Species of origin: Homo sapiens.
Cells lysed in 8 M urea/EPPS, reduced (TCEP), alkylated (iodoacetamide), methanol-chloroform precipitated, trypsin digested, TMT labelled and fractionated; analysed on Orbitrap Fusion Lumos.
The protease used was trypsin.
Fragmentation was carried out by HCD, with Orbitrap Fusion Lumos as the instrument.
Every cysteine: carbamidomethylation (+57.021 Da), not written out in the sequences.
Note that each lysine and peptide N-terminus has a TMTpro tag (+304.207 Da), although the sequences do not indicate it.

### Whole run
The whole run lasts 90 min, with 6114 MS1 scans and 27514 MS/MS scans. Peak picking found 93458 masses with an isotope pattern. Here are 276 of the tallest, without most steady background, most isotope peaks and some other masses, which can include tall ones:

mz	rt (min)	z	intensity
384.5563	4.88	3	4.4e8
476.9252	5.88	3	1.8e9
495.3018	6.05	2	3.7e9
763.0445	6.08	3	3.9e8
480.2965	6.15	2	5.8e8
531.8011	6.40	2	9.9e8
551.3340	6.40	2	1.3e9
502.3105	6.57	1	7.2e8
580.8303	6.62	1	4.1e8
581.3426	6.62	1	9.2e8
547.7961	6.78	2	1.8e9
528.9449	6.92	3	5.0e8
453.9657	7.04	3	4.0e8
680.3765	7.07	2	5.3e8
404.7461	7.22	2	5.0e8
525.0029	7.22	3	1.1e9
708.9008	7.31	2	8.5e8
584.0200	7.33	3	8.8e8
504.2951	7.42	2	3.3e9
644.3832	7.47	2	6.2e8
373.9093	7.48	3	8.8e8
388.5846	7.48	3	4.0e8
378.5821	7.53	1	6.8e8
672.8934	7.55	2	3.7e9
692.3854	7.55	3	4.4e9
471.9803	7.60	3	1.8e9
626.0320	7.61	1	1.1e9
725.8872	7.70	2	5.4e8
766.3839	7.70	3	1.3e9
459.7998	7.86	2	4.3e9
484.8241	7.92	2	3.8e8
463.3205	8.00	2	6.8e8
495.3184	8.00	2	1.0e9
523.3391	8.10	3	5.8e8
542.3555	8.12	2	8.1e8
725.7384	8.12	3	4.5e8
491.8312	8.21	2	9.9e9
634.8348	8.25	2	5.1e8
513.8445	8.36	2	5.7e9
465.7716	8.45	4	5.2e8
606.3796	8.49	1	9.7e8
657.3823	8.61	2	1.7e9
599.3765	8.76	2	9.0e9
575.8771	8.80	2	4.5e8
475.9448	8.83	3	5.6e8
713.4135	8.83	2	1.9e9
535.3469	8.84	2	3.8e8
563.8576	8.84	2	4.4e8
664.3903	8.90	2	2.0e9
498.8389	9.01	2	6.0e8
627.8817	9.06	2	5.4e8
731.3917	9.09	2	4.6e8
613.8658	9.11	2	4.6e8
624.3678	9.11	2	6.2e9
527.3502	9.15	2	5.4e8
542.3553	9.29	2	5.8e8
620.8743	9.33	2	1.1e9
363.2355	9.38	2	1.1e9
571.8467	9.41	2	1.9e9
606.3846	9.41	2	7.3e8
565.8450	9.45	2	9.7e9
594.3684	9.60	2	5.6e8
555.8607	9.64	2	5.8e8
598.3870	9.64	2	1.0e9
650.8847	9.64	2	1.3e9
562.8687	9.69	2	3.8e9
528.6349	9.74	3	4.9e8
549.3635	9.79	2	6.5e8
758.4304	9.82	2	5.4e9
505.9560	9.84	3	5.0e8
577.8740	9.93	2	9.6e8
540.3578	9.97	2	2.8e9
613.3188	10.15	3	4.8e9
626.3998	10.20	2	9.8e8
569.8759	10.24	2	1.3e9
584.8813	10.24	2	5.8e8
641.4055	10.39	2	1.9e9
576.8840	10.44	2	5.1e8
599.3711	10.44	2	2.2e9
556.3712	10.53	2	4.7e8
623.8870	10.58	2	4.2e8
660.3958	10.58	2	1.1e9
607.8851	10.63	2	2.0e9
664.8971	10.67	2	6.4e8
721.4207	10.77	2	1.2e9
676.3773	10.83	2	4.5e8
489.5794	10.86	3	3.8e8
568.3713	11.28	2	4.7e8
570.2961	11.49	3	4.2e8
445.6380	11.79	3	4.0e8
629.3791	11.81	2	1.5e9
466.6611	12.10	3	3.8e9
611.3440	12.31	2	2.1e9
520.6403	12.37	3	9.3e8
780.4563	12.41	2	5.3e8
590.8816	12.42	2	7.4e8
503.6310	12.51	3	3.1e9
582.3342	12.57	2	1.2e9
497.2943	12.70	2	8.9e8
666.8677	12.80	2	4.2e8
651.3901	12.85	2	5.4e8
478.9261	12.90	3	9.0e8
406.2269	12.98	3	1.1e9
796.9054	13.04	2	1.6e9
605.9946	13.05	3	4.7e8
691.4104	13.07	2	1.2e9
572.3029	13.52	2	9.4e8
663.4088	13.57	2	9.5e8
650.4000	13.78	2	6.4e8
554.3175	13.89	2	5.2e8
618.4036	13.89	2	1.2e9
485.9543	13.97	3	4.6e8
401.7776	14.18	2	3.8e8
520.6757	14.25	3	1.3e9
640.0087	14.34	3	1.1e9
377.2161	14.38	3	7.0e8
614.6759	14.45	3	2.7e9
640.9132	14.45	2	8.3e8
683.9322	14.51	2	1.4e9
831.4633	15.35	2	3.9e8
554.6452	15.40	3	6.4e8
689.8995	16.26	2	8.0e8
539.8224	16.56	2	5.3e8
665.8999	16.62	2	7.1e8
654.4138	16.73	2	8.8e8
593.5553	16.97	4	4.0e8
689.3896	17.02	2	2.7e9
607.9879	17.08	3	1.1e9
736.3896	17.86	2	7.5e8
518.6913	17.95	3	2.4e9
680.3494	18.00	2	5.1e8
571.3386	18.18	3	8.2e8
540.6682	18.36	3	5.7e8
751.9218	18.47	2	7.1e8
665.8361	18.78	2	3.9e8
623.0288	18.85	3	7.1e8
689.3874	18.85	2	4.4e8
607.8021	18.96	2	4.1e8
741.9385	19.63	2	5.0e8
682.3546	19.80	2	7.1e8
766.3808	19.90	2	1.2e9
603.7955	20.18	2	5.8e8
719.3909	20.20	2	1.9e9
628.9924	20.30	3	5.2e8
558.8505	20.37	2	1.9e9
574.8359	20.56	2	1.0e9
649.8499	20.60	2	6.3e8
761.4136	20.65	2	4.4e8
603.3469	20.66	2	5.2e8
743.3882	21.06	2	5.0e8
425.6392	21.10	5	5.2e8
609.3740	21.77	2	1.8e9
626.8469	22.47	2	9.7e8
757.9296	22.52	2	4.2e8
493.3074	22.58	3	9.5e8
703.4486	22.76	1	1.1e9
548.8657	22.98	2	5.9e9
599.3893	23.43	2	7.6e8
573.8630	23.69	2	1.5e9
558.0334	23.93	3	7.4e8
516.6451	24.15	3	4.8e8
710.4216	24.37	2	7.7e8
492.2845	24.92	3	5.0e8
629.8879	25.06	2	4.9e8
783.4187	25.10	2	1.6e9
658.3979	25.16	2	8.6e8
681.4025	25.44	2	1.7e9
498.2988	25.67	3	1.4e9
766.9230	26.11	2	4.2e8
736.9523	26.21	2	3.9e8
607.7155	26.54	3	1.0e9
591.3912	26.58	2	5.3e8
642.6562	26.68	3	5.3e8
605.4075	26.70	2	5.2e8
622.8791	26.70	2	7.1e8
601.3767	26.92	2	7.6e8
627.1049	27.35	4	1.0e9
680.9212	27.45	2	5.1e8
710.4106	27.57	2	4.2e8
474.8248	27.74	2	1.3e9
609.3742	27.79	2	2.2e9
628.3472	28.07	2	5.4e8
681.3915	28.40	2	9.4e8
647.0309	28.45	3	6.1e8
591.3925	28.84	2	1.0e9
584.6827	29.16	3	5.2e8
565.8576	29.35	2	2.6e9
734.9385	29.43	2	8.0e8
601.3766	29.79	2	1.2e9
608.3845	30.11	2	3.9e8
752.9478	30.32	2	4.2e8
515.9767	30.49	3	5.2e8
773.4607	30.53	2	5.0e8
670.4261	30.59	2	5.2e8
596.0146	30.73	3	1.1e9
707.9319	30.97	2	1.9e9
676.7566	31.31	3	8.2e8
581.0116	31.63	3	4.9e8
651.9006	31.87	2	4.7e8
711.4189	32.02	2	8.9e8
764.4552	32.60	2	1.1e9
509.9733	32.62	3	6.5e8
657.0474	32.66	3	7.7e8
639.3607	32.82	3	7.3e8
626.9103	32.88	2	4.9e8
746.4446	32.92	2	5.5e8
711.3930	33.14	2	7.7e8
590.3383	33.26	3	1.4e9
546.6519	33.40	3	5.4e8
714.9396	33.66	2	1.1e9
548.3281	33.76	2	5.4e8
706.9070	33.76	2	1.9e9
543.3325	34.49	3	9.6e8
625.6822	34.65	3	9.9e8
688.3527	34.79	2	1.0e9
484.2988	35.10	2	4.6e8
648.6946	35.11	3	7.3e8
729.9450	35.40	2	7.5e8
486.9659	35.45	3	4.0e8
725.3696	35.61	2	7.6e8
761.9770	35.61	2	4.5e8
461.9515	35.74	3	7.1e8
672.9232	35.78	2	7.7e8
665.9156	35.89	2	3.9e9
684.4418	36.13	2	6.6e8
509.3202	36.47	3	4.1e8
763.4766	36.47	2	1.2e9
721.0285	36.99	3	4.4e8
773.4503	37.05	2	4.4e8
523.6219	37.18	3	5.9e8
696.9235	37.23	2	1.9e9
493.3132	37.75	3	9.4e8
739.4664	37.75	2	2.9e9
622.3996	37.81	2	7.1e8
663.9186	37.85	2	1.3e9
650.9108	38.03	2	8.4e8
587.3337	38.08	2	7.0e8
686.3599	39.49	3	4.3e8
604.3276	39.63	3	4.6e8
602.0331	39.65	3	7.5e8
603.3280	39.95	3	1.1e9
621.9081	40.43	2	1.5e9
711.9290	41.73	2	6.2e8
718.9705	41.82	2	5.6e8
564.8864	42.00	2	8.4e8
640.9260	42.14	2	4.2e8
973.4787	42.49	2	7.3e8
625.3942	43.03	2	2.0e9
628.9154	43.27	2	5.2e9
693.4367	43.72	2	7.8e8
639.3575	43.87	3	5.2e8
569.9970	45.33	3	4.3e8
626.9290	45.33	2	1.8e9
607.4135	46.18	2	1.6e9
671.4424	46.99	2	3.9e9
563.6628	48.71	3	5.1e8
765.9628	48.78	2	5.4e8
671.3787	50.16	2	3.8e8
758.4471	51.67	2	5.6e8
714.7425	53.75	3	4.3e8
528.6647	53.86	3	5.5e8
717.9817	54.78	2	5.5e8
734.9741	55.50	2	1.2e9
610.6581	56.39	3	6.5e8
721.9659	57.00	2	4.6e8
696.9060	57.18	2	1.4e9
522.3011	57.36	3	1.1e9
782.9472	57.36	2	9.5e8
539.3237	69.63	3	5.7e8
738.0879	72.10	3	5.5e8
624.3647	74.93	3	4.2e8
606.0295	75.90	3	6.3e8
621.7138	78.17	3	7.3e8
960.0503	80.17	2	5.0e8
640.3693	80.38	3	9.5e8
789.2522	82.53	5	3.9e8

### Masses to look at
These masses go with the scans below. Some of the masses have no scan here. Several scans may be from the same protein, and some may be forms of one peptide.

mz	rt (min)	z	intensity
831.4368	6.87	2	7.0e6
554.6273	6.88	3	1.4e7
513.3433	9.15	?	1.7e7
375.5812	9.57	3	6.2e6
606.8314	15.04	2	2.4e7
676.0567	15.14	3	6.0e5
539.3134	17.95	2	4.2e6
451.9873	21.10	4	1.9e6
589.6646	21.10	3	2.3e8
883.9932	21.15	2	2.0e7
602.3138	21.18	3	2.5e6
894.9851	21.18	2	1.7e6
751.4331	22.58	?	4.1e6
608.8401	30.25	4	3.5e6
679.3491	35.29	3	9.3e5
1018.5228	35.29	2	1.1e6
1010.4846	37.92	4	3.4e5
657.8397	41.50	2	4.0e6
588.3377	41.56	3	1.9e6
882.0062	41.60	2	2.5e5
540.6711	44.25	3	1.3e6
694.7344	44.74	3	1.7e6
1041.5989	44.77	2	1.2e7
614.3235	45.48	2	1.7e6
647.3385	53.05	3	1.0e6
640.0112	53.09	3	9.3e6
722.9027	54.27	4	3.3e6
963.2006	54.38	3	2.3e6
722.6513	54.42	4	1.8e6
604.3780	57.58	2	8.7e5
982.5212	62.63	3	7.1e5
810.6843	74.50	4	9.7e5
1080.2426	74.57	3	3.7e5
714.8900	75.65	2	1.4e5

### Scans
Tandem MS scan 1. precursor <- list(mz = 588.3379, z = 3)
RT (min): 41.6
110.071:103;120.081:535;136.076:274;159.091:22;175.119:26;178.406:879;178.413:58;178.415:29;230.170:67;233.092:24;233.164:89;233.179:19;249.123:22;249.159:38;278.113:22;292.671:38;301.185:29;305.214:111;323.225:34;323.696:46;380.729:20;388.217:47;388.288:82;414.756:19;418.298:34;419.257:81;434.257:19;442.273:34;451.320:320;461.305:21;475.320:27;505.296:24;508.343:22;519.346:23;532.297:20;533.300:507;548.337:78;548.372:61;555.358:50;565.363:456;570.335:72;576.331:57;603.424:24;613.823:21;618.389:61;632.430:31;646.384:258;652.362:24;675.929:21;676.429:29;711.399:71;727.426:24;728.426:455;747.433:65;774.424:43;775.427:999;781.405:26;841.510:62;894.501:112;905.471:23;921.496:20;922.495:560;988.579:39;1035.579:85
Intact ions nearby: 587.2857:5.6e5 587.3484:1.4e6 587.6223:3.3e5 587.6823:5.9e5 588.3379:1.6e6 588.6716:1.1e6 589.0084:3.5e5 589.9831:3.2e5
Ion assignments:
451.320,y1 +K
565.363,y2 +N
728.426,y3 +Y
841.510,y4 +I
988.579,y5 +F
419.257,b1 +N
533.300,b2 +N
646.384,b3 +L
775.427,b4 +E
922.495,b5 +F
1035.579,b6 +I
548.337,y2-NH3
711.399,y3-NH3
905.471,b5-NH3
618.389,a3
747.433,a4
894.501,a5
278.113,int YN
120.081,Imm-F
136.076,Imm-Y
305.214,whole tag
Top candidate: NNLEFIYNK
Certainty: 0.99
From: Dolichyl-diphosphooligosaccharide--protein glycosyltransferase subunit TUSC3 (TUSC3, Q13454)

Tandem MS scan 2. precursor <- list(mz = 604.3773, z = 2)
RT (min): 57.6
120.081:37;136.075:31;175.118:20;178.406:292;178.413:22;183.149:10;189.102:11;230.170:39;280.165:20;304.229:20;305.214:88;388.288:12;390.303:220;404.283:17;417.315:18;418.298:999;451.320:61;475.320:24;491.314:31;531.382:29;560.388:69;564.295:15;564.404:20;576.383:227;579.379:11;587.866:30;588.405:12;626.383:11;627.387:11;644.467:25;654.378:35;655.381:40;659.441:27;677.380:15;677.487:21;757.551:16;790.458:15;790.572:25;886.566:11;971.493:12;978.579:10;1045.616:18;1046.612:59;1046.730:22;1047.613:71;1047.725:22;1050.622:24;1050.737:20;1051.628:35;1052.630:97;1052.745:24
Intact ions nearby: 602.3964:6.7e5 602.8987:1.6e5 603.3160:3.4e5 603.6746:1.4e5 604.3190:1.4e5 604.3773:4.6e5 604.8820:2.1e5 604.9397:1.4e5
Ion assignments: none
Top candidate: no reliable match

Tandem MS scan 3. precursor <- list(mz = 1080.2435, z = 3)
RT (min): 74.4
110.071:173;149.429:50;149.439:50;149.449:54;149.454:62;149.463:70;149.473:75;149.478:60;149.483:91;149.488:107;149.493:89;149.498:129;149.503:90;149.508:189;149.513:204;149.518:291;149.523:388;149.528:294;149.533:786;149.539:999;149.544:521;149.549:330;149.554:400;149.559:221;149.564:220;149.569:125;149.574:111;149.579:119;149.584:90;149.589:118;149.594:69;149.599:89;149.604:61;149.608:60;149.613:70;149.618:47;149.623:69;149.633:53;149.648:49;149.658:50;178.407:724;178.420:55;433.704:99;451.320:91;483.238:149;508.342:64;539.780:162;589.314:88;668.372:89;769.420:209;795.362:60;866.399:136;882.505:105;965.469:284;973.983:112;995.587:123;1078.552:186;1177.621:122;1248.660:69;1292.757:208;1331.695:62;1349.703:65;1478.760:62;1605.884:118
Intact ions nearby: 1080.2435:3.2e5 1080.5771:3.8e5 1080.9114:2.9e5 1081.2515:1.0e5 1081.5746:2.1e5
Ion assignments:
451.320,y1 +K
508.342,y2 +G
668.372,y3 +C
769.420,y4 +T
882.505,y5 +I
995.587,y6 +L
1292.757,y9 +PTV
1605.884,y12 +PTD
795.362,b4
866.399,b5 +A
965.469,b6 +V
1078.552,b7 +L
1177.621,b8 +V
1248.660,b9 +A
1349.703,b10 +T
973.983,b15++
1331.695,b10-H2O
1478.760,b11-H2O
483.238,int TFHP
110.071,Imm-H
Top candidate: CSNEAVLVATFHPTDPTVLITCGK
Certainty: 0.99
From: Echinoderm microtubule-associated protein-like 2 (EML2, O95834)

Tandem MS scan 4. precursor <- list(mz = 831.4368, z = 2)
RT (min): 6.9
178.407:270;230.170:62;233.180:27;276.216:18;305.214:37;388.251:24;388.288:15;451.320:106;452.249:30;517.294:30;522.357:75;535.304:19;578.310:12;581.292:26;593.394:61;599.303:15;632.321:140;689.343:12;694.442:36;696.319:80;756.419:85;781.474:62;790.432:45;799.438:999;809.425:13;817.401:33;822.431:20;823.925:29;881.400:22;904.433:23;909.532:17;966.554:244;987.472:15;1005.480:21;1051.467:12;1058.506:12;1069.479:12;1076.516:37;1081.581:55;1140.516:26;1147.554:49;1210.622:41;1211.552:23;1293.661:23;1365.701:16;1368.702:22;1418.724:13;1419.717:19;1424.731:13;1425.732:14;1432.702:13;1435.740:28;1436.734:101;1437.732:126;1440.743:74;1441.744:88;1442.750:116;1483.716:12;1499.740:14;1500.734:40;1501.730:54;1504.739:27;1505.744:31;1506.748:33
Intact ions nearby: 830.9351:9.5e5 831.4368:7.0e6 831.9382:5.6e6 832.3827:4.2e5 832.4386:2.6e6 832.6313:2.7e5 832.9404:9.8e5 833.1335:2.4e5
Ion assignments:
451.320,y1 +K
522.357,y2 +A
593.394,y3 +A
694.442,y4 +T
781.474,y5 +S
909.532,y6 +Q
966.554,y7 +G
1081.581,y8 +N[Deamidated]
1210.622,y9 +E
452.249,b1 +M[Oxidation]
581.292,b2 +E
696.319,b3 +N[Deamidated]
881.400,b5 +GQ
1069.479,b7 +ST
1140.516,b8 +A
1211.552,b9 +A
517.294,b2-CH4SO
632.321,b3-CH4SO
689.343,b4-CH4SO
817.401,b5-CH4SO
904.433,b6-CH4SO
1005.480,b7-CH4SO
1051.467,b7-H2O
1076.516,b8-CH4SO
1147.554,b9-CH4SO
799.438,p-CH4SO++
822.431,p-H2O++
305.214,whole tag
Top candidate: M[Oxidation]EN[Deamidated]GQSTAAK
Certainty: 0.99
From: Poly(U)-binding-splicing factor PUF60 (PUF60, Q9UHX1)

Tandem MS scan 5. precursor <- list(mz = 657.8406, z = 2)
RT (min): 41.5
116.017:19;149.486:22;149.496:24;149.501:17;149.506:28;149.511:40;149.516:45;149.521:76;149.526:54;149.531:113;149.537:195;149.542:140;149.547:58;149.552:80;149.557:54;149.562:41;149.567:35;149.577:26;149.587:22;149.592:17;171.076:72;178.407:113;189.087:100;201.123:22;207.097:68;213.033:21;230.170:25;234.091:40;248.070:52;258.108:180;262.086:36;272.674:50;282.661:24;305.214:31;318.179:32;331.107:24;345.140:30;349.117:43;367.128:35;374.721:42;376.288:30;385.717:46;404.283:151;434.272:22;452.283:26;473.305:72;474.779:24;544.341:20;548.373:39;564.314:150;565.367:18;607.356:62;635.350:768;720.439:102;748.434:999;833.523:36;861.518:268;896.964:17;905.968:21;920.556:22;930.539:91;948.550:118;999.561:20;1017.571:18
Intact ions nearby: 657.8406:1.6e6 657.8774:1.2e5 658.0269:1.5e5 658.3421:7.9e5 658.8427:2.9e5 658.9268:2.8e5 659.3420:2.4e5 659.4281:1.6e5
Ion assignments:
207.097,y2 +TS
367.128,y3 +C
404.283,b1 +V
564.314,b2 +C
635.350,b3 +A
748.434,b4 +L
861.518,b5 +L
948.550,b6 +S
189.087,y2-H2O
349.117,y3-H2O
930.539,b6-H2O
376.288,a1
607.356,a3
720.439,a4
833.523,a5
920.556,a6
201.123,int LS
234.091,int CT-CO
248.070,int SC
262.086,int CT
305.214,whole tag
Top candidate: VCALLSCTS
Certainty: 0.99
From: Aldo-keto reductase family 1 member B1 (AKR1B1, P15121)

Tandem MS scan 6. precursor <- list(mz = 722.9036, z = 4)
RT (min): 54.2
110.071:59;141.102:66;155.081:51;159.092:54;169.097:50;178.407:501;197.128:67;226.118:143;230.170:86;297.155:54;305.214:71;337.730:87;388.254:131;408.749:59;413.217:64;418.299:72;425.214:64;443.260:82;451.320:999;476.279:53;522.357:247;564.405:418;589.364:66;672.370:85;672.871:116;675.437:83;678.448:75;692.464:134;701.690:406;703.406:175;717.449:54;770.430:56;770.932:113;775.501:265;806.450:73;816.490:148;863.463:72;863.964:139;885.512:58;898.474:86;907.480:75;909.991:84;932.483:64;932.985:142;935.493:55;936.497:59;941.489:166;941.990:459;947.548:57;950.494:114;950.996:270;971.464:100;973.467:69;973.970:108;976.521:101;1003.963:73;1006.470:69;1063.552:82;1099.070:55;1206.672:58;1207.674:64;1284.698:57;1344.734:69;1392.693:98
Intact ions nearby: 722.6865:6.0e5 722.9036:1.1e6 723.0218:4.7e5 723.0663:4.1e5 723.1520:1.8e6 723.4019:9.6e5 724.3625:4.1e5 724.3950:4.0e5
Ion assignments:
451.320,y1 +K
564.405,y2 +I
692.464,y3 +Q
418.299,b1 +L
717.449,b4 +GEL
1206.672,b8
672.370,b9++ +H
770.430,b11++ +PV
863.463,b13++ +AD
950.494,b15++ +SS
675.437,y3-NH3
898.474,b14-NH3++
941.489,b15-H2O++
941.990,b15-NH3++
226.118,int PAG
297.155,int PAGA
425.214,int PAGAQ
110.071,Imm-H
305.214,whole tag
672.871,b9++ iso1
770.932,b11++ iso1
863.964,b13++ iso1
950.996,b15++ iso1
1207.674,b8 iso1
Top candidate: LGELTM[Oxidation]QLHPVADSSPAGAQIK picked at isotope +1
Certainty: 0.90
From: Isoform 2 of BPTF-associated chromatin complex component 1 (BACC1, Q8IXM2-2)

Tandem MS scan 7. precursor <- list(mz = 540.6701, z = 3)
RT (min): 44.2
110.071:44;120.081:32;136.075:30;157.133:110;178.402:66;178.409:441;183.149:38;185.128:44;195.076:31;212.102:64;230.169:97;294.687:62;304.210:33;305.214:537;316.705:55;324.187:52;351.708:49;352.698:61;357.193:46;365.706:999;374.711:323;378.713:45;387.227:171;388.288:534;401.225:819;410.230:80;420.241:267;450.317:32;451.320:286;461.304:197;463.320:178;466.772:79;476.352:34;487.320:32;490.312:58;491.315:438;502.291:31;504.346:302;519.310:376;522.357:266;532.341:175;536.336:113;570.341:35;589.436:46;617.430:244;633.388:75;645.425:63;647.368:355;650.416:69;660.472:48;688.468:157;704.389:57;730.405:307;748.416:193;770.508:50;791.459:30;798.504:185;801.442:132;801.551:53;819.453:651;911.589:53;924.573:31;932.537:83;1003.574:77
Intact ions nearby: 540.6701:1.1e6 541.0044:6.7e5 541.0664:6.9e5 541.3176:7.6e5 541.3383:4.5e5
Ion assignments: none
Top candidate: unassigned

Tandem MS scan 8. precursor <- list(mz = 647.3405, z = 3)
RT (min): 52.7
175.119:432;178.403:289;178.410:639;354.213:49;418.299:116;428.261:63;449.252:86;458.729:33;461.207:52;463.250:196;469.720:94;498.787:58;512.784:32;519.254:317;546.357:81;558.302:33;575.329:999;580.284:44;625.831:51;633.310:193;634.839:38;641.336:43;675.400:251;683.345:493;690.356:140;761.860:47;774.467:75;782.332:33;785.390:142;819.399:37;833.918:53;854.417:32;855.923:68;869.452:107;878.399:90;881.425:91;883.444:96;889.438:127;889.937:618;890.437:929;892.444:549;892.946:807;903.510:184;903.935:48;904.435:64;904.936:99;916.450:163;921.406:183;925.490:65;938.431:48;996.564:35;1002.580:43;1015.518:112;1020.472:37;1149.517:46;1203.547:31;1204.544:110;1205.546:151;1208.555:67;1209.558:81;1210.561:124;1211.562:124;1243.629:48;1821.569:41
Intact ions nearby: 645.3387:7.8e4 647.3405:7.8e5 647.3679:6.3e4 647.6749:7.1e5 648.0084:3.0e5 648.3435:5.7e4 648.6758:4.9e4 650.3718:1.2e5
Ion assignments:
175.119,y1 +R
428.261,y4 +GPV
575.329,y5 +F
690.356,y6 +D
819.399,y7 +E
916.450,y8 +P
458.729,y8++
1015.518,y9 +V
633.310,y11++ +VE[Cation:Na]
761.860,y13++ +QE
418.299,b1 +L
546.357,b2 +Q
675.400,b3 +E
774.467,b4 +V
925.490,b5 +E[Cation:Na]
354.213,y3-NH3
558.302,y5-NH3
1149.517,y10-NH3
641.336,p-H2O+++
Top candidate: LQEVEVPEDFGPVR and a sodium ion in place of a proton (+21.982 Da), position not fixed by the fragments
Certainty: 0.90
From: Echinoderm microtubule-associated protein-like 2 (EML2, O95834)

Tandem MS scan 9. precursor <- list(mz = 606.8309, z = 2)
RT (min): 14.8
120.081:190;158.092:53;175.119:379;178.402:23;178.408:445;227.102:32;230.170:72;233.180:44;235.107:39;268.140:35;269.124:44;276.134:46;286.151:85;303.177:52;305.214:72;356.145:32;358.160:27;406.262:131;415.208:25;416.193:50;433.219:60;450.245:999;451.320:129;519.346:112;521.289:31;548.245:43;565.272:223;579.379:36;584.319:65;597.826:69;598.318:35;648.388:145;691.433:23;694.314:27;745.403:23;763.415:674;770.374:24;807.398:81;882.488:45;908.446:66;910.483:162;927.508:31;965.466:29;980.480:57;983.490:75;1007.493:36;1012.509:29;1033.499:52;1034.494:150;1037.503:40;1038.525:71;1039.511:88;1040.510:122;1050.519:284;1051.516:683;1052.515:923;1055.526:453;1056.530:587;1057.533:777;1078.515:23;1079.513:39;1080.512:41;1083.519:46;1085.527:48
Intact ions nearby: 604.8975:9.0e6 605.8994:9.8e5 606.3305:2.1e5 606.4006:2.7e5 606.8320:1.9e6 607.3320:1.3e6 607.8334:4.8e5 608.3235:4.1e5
Ion assignments:
175.119,y1 +R
303.177,y2 +Q
450.245,y3 +F
565.272,y4 +D
694.314,y5 +E
807.398,y6 +L
406.262,b1 +T
519.346,b2 +L
648.388,b3 +E
763.415,b4 +D
910.483,b5 +F
158.092,y1-NH3
286.151,y2-NH3
433.219,y3-NH3
548.245,y4-NH3
745.403,b4-H2O
882.488,a5
597.826,p-H2O++
598.318,p-NH3++
358.160,int LED
120.081,Imm-F
305.214,whole tag
Top candidate: TLEDFQR
Certainty: 0.99
From: 3-hydroxyacyl-CoA dehydrogenase type-2 (HSD17B10, Q99714) (or a close relative)

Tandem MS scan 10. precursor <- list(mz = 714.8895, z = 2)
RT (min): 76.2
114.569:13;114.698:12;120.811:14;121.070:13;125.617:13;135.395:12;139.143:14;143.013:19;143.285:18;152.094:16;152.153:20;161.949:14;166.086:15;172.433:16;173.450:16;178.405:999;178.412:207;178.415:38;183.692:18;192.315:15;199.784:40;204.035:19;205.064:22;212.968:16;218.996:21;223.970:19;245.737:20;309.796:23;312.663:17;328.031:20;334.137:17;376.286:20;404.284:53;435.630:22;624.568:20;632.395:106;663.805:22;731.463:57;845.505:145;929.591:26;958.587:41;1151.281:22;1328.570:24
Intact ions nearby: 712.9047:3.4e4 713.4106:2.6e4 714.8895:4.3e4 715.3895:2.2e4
Ion assignments:
166.086,y1 +F
404.284,b1 +V
632.395,b3 +LD
731.463,b4 +V
845.505,b5 +N
958.587,b6 +L
376.286,a1
Top candidate: VLDVNLM[Oxidation]GTF
Certainty: 0.99
From: 3-hydroxyacyl-CoA dehydrogenase type-2 (HSD17B10, Q99714)

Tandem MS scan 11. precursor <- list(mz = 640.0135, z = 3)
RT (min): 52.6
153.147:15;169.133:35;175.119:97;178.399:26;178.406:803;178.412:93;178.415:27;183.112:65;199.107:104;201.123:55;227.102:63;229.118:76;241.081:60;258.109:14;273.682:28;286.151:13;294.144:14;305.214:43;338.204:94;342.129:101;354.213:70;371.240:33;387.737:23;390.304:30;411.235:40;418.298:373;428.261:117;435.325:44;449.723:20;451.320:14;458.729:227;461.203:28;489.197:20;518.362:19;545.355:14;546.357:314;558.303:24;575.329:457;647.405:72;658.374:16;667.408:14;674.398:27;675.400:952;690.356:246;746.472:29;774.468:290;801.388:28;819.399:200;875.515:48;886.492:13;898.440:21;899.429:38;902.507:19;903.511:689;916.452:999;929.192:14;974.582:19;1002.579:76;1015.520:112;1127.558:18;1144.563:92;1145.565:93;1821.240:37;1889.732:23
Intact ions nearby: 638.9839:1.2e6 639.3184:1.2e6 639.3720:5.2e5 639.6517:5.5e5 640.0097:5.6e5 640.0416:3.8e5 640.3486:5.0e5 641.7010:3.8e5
Relative to scan 8, the neutral mass is about 21.98 Da lighter. Shared peaks include scan 8's y1, y4, y5, y6, y7, y8, y8++ and y9. Shifted by that mass: that scan's b5 to 903.511.
Ion assignments:
175.119,y1 +R
371.240,y3 +PV
428.261,y4 +G
575.329,y5 +F
690.356,y6 +D
819.399,y7 +E
916.452,y8 +P
458.729,y8++
1015.520,y9 +V
1144.563,y10 +E
418.298,b1 +L
546.357,b2 +Q
675.400,b3 +E
774.468,b4 +V
903.511,b5 +E
1002.579,b6 +V
354.213,y3-NH3
411.235,y4-NH3
558.303,y5-NH3
801.388,y7-H2O
898.440,y8-H2O
899.429,y8-NH3
449.723,y8-H2O++
658.374,b3-NH3
886.492,b5-NH3
390.304,a1
518.362,a2
647.405,a3
746.472,a4
875.515,a5
974.582,a6
199.107,int PE-CO
201.123,int EV-CO
227.102,int PE
229.118,int EV
258.109,int QE
342.129,int PED
489.197,int PEDF
305.214,whole tag
1145.565,y10 iso1
Top candidate: LQEVEVPEDFGPVR
Certainty: 0.99
From: Echinoderm microtubule-associated protein-like 2 (EML2, O95834)

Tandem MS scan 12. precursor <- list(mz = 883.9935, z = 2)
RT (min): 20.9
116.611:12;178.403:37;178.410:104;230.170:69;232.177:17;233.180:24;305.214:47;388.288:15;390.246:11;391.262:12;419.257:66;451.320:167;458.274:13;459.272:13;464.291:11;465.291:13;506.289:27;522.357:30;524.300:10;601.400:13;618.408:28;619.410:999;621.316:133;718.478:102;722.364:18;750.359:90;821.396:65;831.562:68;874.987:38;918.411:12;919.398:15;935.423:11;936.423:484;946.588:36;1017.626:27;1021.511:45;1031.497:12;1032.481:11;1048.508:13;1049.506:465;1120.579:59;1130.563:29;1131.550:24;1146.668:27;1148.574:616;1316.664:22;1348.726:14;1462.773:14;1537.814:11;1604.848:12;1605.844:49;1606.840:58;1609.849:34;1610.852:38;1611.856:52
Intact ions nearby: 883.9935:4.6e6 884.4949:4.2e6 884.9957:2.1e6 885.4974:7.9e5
Ion assignments:
451.320,y1 +K
522.357,y2 +A
619.410,y3 +P
718.478,y4 +V
831.562,y5 +L
946.588,y6 +D
1017.626,y7 +A
1146.668,y8 +E
1348.726,y10 +SD
419.257,b1 +N
506.289,b2 +S
621.316,b3 +D
750.359,b4 +E
821.396,b5 +A
936.423,b6 +D
1049.506,b7 +L
1148.574,b8 +V
1316.664,b10 +PA
601.400,y3-H2O
918.411,b6-H2O
919.398,b6-NH3
1031.497,b7-H2O
1032.481,b7-NH3
1130.563,b8-H2O
1131.550,b8-NH3
391.262,a1
722.364,a4
1021.511,a7
1120.579,a8
874.987,p-H2O++
305.214,whole tag
Top candidate: NSDEADLVPAK
Certainty: 0.99
From: Chromobox protein homolog 1 (CBX1, P83916)

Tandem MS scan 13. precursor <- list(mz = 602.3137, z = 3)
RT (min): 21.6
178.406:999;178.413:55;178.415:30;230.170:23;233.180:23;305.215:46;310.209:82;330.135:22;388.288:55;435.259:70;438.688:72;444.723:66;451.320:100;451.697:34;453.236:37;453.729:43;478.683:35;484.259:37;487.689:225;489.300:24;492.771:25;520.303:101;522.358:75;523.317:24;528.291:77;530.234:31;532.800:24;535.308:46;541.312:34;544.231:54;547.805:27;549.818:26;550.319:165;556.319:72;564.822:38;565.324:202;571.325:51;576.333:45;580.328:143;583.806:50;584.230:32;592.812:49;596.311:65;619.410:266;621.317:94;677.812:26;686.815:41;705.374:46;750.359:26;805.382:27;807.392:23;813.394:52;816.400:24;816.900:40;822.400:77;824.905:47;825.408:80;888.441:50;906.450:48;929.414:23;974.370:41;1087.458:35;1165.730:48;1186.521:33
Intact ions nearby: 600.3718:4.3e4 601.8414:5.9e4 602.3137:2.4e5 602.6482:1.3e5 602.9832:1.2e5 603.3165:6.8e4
Relative to scan 12, this peptide measures about 37.95 Da heavier. Shared peaks include that scan's b3, b4, y1, y2 and y3. Moved by the same mass: that scan's b6 to 974.370, b7 to 1087.458, b8 to 1186.521.
Ion assignments:
451.320,y1 +K
522.358,y2 +A
619.410,y3 +P
310.209,y3++
492.771,y6++ +D[Cation:Ca]LV
528.291,y7++ +A
592.812,y8++ +E
621.317,b3 +NSD
750.359,b4 +E
974.370,b6 +AD[Cation:Ca]
1087.458,b7 +L
1186.521,b8 +V
484.259,y6-NH3++
583.806,y8-H2O++
596.311,p-H2O+++
305.215,whole tag
Top candidate: NSDEADLVPAK and a calcium ion in place of two protons (+37.947 Da), position not fixed by the fragments
Certainty: 0.90
From: Chromobox protein homolog 1 (CBX1, P83916)

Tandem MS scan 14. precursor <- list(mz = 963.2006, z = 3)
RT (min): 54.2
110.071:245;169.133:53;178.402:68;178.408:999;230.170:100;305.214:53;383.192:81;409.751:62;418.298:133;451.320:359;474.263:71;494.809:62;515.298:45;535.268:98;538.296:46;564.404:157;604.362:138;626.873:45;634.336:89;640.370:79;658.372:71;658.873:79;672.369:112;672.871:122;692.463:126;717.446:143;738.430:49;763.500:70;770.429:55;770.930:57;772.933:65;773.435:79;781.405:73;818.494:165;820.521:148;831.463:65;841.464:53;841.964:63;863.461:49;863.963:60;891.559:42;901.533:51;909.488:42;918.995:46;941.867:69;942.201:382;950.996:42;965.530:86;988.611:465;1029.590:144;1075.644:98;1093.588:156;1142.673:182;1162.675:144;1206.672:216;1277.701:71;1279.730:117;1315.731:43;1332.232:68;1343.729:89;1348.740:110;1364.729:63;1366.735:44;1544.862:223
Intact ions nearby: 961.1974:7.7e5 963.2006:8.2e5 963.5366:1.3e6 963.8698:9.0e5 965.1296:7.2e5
Ion assignments:
451.320,y1 +K
564.404,y2 +I
692.463,y3 +Q
763.500,y4 +A
820.521,y5 +G
891.559,y6 +A
988.611,y7 +P
494.809,y7++
1075.644,y8 +S
1162.675,y9 +S
1277.701,y10 +D
1348.740,y11 +A
1544.862,y13 +PV
772.933,y13++
841.464,y14++ +H
418.298,b1 +L
604.362,b3 +GE
717.446,b4 +L
818.494,b5 +T
965.530,b6 +M[Oxidation]
1093.588,b7 +Q
1206.672,b8 +L
1343.729,b9 +H
672.369,b9++
770.429,b11++ +PV
863.461,b13++ +AD
901.533,b6-CH4SO
1029.590,b7-CH4SO
1142.673,b8-CH4SO
1279.730,b9-CH4SO
1315.731,a9
941.867,p-CH4SO+++
383.192,int PVAD
538.296,int PAGAQI
110.071,Imm-H
305.214,whole tag
672.871,b9++ iso1
770.930,b11++ iso1
773.435,y13++ iso1
841.964,y14++ iso1
863.963,b13++ iso1
Top candidate: LGELTM[Oxidation]QLHPVADSSPAGAQIK
Certainty: 0.99
From: Isoform 2 of BPTF-associated chromatin complex component 1 (BACC1, Q8IXM2-2)

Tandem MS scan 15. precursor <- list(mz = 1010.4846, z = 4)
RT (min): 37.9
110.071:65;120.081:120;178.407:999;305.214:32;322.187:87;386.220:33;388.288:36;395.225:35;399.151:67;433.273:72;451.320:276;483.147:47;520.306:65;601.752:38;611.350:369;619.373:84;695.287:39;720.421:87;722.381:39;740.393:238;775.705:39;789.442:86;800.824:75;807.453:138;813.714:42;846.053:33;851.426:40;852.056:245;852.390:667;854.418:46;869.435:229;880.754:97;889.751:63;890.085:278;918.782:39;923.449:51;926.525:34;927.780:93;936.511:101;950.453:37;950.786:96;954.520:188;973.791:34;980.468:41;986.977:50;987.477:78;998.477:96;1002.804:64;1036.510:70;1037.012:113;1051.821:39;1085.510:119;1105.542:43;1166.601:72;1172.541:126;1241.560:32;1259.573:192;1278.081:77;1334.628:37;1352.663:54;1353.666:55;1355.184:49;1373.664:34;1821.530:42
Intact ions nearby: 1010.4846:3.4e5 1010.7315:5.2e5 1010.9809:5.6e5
Ion assignments:
451.320,y1 +K
611.350,y2 +C
740.393,y3 +E
869.435,y4 +E
998.477,y5 +E
1085.510,y6 +S
1172.541,y7 +S
1259.573,y8 +S
433.273,b1 +Q
520.306,b2 +S
619.373,b3 +V
720.421,b4 +T
807.453,b5 +S
954.520,b6 +F
1166.601,b8 +PD
1352.663,b10 +AD
854.418,b13++ +AFH
986.977,b15++ +HQ
1036.510,b16++ +V
813.714,b19+++ +HDD
852.056,b20+++ +D
889.751,b21+++ +L
722.381,y3-H2O
851.426,y4-H2O
980.468,y5-H2O
1241.560,y8-H2O
789.442,b5-H2O
936.511,b6-H2O
926.525,a6
399.151,int PDAD
483.147,int HDDD
110.071,Imm-H
120.081,Imm-F
305.214,whole tag
852.390,b20+++ iso1
987.477,b15++ iso1
1037.012,b16++ iso1
1353.666,b10 iso1
Top candidate: QSVTSFPDADAFHHQVHDDDLLSSSEEECK
Certainty: 0.90
From: Emerin (EMD, P50402)

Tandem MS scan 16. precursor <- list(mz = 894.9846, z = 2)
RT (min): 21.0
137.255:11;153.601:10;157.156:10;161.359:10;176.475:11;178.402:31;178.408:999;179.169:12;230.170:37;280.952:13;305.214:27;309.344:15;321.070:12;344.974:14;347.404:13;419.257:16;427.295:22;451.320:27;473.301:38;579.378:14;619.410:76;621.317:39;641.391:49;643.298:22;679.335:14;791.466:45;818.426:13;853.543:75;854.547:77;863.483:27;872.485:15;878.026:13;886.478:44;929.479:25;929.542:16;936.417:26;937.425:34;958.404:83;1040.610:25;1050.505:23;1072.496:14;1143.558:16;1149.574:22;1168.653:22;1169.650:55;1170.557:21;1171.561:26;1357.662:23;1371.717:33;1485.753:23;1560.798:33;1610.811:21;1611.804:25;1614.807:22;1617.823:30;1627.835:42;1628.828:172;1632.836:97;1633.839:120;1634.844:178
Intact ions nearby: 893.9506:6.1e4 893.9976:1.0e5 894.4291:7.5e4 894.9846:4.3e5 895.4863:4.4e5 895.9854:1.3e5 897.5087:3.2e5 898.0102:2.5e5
Ion assignments:
451.320,y1 +K
619.410,y3 +PA
1168.653,y8
419.257,b1 +N
621.317,b3 +SD
958.404,b6 +E[Cation:Na]AD
1170.557,b8 +LV
886.478,p-NH3++
305.214,whole tag
1171.561,b8 iso1
Top candidate: NSDEADLVPAK with a sodium ion in place of a proton (+21.982 Da); the site is not settled
Certainty: 0.40
From: Chromobox protein homolog 1 (CBX1, P83916), if the peptide is right

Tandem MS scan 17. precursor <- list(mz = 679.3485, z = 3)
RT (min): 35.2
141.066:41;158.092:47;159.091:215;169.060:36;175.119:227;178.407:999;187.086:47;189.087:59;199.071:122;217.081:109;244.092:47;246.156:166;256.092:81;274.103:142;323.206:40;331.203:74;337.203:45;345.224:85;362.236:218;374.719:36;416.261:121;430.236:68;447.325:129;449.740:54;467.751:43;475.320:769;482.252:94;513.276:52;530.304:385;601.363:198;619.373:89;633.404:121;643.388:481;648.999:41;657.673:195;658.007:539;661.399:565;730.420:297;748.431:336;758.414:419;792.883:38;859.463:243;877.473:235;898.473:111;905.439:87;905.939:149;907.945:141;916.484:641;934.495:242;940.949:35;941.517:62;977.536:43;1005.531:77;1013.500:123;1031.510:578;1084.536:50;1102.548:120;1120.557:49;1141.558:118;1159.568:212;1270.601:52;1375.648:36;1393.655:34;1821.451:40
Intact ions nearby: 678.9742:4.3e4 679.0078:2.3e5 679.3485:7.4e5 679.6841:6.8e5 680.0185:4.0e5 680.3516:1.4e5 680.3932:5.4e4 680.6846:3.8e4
Ion assignments:
175.119,y1 +R
246.156,y2 +A
345.224,y3 +V
416.261,y4 +A
530.304,y5 +N
643.388,y6 +I
758.414,y7 +D
859.463,y8 +T
430.236,y8++
916.484,y9 +G
1031.510,y10 +D
1102.548,y11 +A
1159.568,y12 +G
1375.648,y14 +SE
362.236,b1 +G
475.320,b2 +I
661.399,b3 +W
748.431,b4 +S
877.473,b5 +E
934.495,b6 +G
1005.531,b7 +A
1120.557,b8 +D
1393.655,b11 +GTD
158.092,y1-NH3
513.276,y5-NH3
898.473,y9-H2O
449.740,y9-H2O++
1013.500,y10-H2O
1084.536,y11-H2O
1141.558,y12-H2O
1270.601,y13-H2O
730.420,b4-H2O
447.325,a2
633.404,a3
977.536,a7
189.087,int SE-CO
199.071,int SE-H2O
217.081,int SE
244.092,int GAD
256.092,int SEG-H2O
274.103,int SEG
159.091,Imm-W
Top candidate: GIWSEGADGTDINAVAR
Certainty: 0.99
From: Echinoderm microtubule-associated protein-like 2 (EML2, O95834)

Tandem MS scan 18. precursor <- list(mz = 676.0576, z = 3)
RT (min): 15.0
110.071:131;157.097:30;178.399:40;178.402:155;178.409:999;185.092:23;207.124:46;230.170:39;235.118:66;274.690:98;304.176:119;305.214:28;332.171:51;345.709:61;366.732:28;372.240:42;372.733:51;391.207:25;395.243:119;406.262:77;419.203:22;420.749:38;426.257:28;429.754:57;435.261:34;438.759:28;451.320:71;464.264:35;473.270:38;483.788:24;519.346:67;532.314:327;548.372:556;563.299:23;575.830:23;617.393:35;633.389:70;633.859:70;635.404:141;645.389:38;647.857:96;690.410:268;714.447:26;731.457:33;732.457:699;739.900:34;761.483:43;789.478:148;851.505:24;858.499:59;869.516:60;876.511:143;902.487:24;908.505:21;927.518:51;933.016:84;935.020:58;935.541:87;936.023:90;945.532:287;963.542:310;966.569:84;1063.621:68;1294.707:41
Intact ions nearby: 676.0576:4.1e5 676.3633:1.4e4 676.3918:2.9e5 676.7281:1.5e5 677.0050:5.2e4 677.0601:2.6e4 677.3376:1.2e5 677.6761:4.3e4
Ion assignments:
451.320,y1 +K
548.372,y2 +P
274.690,y2++
635.404,y3 +S
732.457,y4 +P
366.732,y4++
869.516,y5 +H
435.261,y5++
966.569,y6 +P
483.788,y6++
1063.621,y7 +P
532.314,y7++
575.830,y8++ +S
406.262,b1 +T
519.346,b2 +L
633.389,b3 +N
690.410,b4 +G
789.478,b5 +V
876.511,b6 +S
963.542,b7 +S
1294.707,b10 +PPH
647.857,b10++
739.900,b12++ +PS
617.393,y3-H2O
714.447,y4-H2O
851.505,y5-H2O
426.257,y5-H2O++
858.499,b6-H2O
945.532,b7-H2O
761.483,a5
157.097,int GV
185.092,int SP
207.124,int PH-CO
235.118,int PH
332.171,int PPH
419.203,int SPPH
110.071,Imm-H
305.214,whole tag
Top candidate: TLNGVSSPPHPSPK
Certainty: 0.99
From: Protein phosphatase 1 regulatory subunit 12C (PPP1R12C, Q9BZL4)

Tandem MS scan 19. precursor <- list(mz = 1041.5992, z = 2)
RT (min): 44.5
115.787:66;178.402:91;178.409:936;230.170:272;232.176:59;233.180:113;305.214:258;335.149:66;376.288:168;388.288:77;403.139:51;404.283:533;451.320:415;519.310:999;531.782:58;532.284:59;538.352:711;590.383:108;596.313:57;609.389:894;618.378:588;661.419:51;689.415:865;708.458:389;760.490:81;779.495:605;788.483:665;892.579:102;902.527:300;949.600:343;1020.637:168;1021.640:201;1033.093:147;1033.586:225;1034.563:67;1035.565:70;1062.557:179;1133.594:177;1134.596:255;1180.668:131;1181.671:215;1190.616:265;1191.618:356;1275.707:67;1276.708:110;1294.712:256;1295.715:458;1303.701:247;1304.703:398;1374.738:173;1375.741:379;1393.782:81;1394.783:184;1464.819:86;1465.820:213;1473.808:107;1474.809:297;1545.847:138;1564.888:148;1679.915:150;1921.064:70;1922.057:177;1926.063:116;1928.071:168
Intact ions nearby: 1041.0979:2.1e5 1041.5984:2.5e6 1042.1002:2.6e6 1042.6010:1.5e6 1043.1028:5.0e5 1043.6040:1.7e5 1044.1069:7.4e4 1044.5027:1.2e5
Ion assignments:
451.320,y1 +K
538.352,y2 +S
609.389,y3 +A
708.458,y4 +V
779.495,y5 +A
892.579,y6 +I
949.600,y7 +G
1020.637,y8 +A
1180.668,y9 +C
1294.712,y10 +N
1393.782,y11 +V
1464.819,y12 +A
404.283,b1 +V
519.310,b2 +D
618.378,b3 +V
689.415,b4 +A
788.483,b5 +V
902.527,b6 +N
1062.557,b7 +C
1133.594,b8 +A
1190.616,b9 +G
1303.701,b10 +I
1374.738,b11 +A
1473.808,b12 +V
1276.708,y10-H2O
376.288,a1
590.383,a3
661.419,a4
760.490,a5
1034.563,a7
1275.707,a10
1033.093,p-NH3++
403.139,int NCAG
305.214,whole tag
1021.640,y8 iso1
1033.586,p-NH3++ iso1
1035.565,a7 iso1
1191.618,b9 iso1
Top candidate: VDVAVNCAGIAVASK
Certainty: 0.99
From: 3-hydroxyacyl-CoA dehydrogenase type-2 (HSD17B10, Q99714)

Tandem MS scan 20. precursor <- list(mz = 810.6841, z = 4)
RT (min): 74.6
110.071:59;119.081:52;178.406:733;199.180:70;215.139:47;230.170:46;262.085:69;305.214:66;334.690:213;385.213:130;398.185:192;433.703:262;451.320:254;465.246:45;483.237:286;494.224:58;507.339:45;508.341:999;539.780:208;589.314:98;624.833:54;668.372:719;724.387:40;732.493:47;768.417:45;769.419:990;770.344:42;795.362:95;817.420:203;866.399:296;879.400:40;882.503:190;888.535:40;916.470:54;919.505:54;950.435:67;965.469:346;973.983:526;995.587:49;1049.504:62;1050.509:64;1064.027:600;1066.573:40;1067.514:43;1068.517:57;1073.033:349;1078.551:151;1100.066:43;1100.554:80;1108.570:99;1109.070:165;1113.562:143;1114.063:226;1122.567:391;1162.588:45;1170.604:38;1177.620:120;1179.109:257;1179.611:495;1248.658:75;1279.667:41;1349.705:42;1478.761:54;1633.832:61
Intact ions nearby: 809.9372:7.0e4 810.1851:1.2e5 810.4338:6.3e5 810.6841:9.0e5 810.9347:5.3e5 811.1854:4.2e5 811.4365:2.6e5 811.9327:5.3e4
Ion assignments:
451.320,y1 +K
508.341,y2 +G
668.372,y3 +C
334.690,y3++
769.419,y4 +T
385.213,y4++
882.503,y5 +I
995.587,y6 +L
465.246,b1 +C
795.362,b4 +SNE
866.399,b5 +A
965.469,b6 +V
1078.551,b7 +L
1177.620,b8 +V
1248.658,b9 +A
1349.705,b10 +T
1633.832,b12 +FH
817.420,b12++
916.470,b14++ +PT
973.983,b15++ +D
1073.033,b17++ +PT
1122.567,b18++ +V
1179.109,b19++ +L
1478.761,b11-H2O
1064.027,b17-H2O++
1113.562,b18-H2O++
1114.063,b18-NH3++
1170.604,b19-NH3++
215.139,int IT
262.085,int TC
483.237,int TFHP
110.071,Imm-H
305.214,whole tag
1179.611,b19++ iso1
Top candidate: CSNEAVLVATFHPTDPTVLITCGK picked at isotope +1
Certainty: 0.99
From: Echinoderm microtubule-associated protein-like 2 (EML2, O95834)

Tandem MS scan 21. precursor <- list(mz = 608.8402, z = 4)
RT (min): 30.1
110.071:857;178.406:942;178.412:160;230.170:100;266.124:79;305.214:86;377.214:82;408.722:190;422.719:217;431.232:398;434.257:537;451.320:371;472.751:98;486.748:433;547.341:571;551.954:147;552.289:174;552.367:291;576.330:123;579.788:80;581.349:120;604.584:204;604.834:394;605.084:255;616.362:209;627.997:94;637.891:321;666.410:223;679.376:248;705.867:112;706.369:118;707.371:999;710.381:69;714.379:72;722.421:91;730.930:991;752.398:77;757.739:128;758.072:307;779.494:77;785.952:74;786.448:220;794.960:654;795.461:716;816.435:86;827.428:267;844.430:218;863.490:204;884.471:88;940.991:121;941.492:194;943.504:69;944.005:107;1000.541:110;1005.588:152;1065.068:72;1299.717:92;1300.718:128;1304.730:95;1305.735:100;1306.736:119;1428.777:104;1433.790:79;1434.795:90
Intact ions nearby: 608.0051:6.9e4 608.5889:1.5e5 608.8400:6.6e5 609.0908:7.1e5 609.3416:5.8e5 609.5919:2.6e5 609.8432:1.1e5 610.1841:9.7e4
Ion assignments:
451.320,y1 +K
552.367,y2 +T
666.410,y3 +N
779.494,y4 +I
1005.588,y6 +PE
581.349,y7++ +R
637.891,y8++ +L
730.930,y9++ +W
794.960,y10++ +Q
863.490,y11++ +H
943.504,y12++ +C
434.257,b1 +E
547.341,b2 +L
707.371,b3 +C
844.430,b4 +H
422.719,b4++
486.748,b5++ +Q
579.788,b6++ +W
714.379,b8++ +LR
827.428,b10++ +PE
551.954,b10+++
940.991,b12++ +IN
722.421,y9-NH3++
785.952,y10-H2O++
786.448,y10-NH3++
705.867,b8-NH3++
679.376,a3
816.435,a4
604.584,p-NH3++++
266.124,int HQ
110.071,Imm-H
305.214,whole tag
552.289,b10+++ iso1
604.834,p-NH3++++ iso1
605.084,p-NH3++++ iso2
706.369,b8-NH3++ iso1
795.461,y10++ iso1
941.492,b12++ iso1
944.005,y12++ iso1
Top candidate: ELCHQWLRPEINTK
Certainty: 0.99
From: Zinc finger protein with KRAB and SCAN domains 1 (ZKSCAN1, P17029)

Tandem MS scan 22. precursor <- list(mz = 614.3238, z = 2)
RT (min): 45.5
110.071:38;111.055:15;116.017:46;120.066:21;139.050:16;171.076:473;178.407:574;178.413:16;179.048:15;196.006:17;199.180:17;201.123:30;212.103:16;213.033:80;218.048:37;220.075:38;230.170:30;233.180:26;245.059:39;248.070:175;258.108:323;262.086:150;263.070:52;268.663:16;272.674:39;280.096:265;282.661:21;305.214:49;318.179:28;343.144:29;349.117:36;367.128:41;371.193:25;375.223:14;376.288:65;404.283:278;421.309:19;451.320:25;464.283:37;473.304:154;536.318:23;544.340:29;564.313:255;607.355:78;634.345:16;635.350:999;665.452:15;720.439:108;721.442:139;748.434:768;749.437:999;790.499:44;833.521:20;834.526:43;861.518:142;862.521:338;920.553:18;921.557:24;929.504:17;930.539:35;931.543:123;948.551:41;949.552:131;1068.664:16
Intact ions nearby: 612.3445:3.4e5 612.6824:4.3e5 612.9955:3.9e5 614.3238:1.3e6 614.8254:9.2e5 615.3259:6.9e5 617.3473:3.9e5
Relative to scan 5, the neutral mass is about 87.03 Da lighter. Recurring here: scan 5's b1, b2, b3, b4, b5 and b6. Shifted by that mass: scan 5's y2 to 120.066 (y1 here), y3 to 280.096 (y2 here).
Ion assignments:
120.066,y1 +T
280.096,y2 +C
367.128,y3 +S
404.283,b1 +V
564.313,b2 +C
635.350,b3 +A
748.434,b4 +L
861.518,b5 +L
948.551,b6 +S
262.086,y2-H2O
349.117,y3-H2O
930.539,b6-H2O
376.288,a1
536.318,a2
607.355,a3
720.439,a4
833.521,a5
920.553,a6
201.123,int LS
220.075,int SC-CO
248.070,int SC
305.214,whole tag
Top candidate: VCALLSCT
Certainty: 0.99
From: Aldo-keto reductase family 1 member B1 (AKR1B1, P15121)

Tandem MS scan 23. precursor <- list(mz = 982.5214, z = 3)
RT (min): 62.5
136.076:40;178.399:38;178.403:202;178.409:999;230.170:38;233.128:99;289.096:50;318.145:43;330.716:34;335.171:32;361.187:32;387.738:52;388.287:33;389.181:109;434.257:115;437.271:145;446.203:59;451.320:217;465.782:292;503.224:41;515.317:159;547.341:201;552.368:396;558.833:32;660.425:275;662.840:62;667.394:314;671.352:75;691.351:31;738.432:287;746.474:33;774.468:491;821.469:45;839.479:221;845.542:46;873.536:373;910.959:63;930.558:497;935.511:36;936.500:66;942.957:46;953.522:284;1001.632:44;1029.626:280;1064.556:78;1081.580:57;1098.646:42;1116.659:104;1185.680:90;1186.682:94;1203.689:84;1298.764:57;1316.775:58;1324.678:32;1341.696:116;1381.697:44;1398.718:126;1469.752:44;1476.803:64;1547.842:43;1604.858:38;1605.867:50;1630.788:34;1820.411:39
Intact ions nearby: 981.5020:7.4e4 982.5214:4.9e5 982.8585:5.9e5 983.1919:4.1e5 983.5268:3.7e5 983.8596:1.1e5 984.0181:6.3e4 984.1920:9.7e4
Ion assignments:
451.320,y1 +K
552.368,y2 +T
667.394,y3 +D
738.432,y4 +A
839.479,y5 +T
953.522,y6 +N
1081.580,y7 +Q
1341.696,y9 +PY
671.352,y9++
1398.718,y10 +G
1469.752,y11 +A
434.257,b1 +E
547.341,b2 +L
660.425,b3 +L
774.468,b4 +N
873.536,b5 +V
930.558,b6 +G
1029.626,b7 +V
1116.659,b8 +S
1203.689,b9 +S
1316.775,b10 +L
1476.803,b11 +C
1547.842,b12 +A
1604.858,b13 +G
821.469,y5-H2O
935.511,y6-H2O
936.500,y6-NH3
1064.556,y7-NH3
1324.678,y9-NH3
662.840,y9-NH3++
1381.697,y10-NH3
691.351,y10-NH3++
1098.646,b8-H2O
1185.680,b9-H2O
1298.764,b10-H2O
746.474,a4
845.542,a5
1001.632,a7
289.096,int CAG
318.145,int GPY
389.181,int PYQ
446.203,int GPYQ
503.224,int PYQN
136.076,Imm-Y
1186.682,b9-H2O iso1
1605.867,b13 iso1
Top candidate: ELLNVGVSSLCAGPYQNTADTK
Certainty: 0.99
From: Protein TASOR 2 (TASOR2, Q5VWN6)

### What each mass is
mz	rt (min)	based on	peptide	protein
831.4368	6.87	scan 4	M[Oxidation]EN[Deamidated]GQSTAAK	PUF60
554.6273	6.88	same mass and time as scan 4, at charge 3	M[Oxidation]EN[Deamidated]GQSTAAK	PUF60
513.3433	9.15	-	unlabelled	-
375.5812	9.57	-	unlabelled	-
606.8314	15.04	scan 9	TLEDFQR	HSD17B10 (or a close relative)
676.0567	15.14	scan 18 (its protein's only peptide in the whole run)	TLNGVSSPPHPSPK	PPP1R12C (rests on one peptide)
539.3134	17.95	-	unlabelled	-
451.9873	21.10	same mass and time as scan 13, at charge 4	NSDEADLVPAK plus a calcium ion in place of two protons (+37.947 Da), site not determined	CBX1
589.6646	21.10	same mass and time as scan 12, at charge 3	NSDEADLVPAK	CBX1
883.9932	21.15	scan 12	NSDEADLVPAK	CBX1
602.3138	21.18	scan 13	NSDEADLVPAK, carrying a calcium ion in place of two protons (+37.947 Da) at an undetermined site	CBX1
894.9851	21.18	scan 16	NSDEADLVPAK, carrying a sodium ion in place of a proton (+21.982 Da) at an undetermined site (only a guess)	CBX1, if the peptide is right
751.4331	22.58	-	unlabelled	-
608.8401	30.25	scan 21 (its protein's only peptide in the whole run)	ELCHQWLRPEINTK	ZKSCAN1 (rests on one peptide)
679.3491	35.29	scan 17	GIWSEGADGTDINAVAR	EML2
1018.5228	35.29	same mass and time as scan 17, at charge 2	GIWSEGADGTDINAVAR	EML2
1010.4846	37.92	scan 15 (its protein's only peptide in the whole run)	QSVTSFPDADAFHHQVHDDDLLSSSEEECK	EMD (rests on one peptide)
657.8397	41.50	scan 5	VCALLSCTS	AKR1B1
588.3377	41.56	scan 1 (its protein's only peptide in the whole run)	NNLEFIYNK	TUSC3 (rests on one peptide)
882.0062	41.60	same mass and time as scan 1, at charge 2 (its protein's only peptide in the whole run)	NNLEFIYNK	TUSC3 (rests on one peptide)
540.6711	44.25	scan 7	unlabelled	-
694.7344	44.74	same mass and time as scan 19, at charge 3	VDVAVNCAGIAVASK	HSD17B10
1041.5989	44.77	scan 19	VDVAVNCAGIAVASK	HSD17B10
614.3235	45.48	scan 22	VCALLSCT	AKR1B1
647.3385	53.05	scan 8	LQEVEVPEDFGPVR and a sodium ion in place of a proton (+21.982 Da), position not fixed by the fragments	EML2
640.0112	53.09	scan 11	LQEVEVPEDFGPVR	EML2
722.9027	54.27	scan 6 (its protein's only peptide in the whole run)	LGELTM[Oxidation]QLHPVADSSPAGAQIK picked at isotope +1	BACC1 (rests on one peptide)
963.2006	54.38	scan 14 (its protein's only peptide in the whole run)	LGELTM[Oxidation]QLHPVADSSPAGAQIK	BACC1 (rests on one peptide)
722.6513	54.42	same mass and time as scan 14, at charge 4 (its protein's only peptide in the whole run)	LGELTM[Oxidation]QLHPVADSSPAGAQIK	BACC1 (rests on one peptide)
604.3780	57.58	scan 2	unlabelled	-
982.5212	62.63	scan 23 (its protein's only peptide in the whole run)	ELLNVGVSSLCAGPYQNTADTK	TASOR2 (rests on one peptide)
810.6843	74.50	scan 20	CSNEAVLVATFHPTDPTVLITCGK picked at isotope +1	EML2
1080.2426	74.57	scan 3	CSNEAVLVATFHPTDPTVLITCGK	EML2
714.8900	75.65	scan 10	VLDVNLM[Oxidation]GTF	HSD17B10

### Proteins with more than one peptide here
- Scans 3, 8, 11, 17 and 20: 3 peptides of Echinoderm microtubule-associated protein-like 2 (EML2, O95834). These scans cover residues 203-226, 328-341 and 565-581 of its 649 residues.
- Scans 5 and 22: 2 peptides of Aldo-keto reductase family 1 member B1 (AKR1B1, P15121). These scans cover residues 298-306 of its 316 residues.
- Scans 9, 10 and 19: 3 peptides of 3-hydroxyacyl-CoA dehydrogenase type-2 (HSD17B10, Q99714). These scans cover residues 85-99 and 110-126 of its 261 residues. 1 of the peptides could also come from a close relative.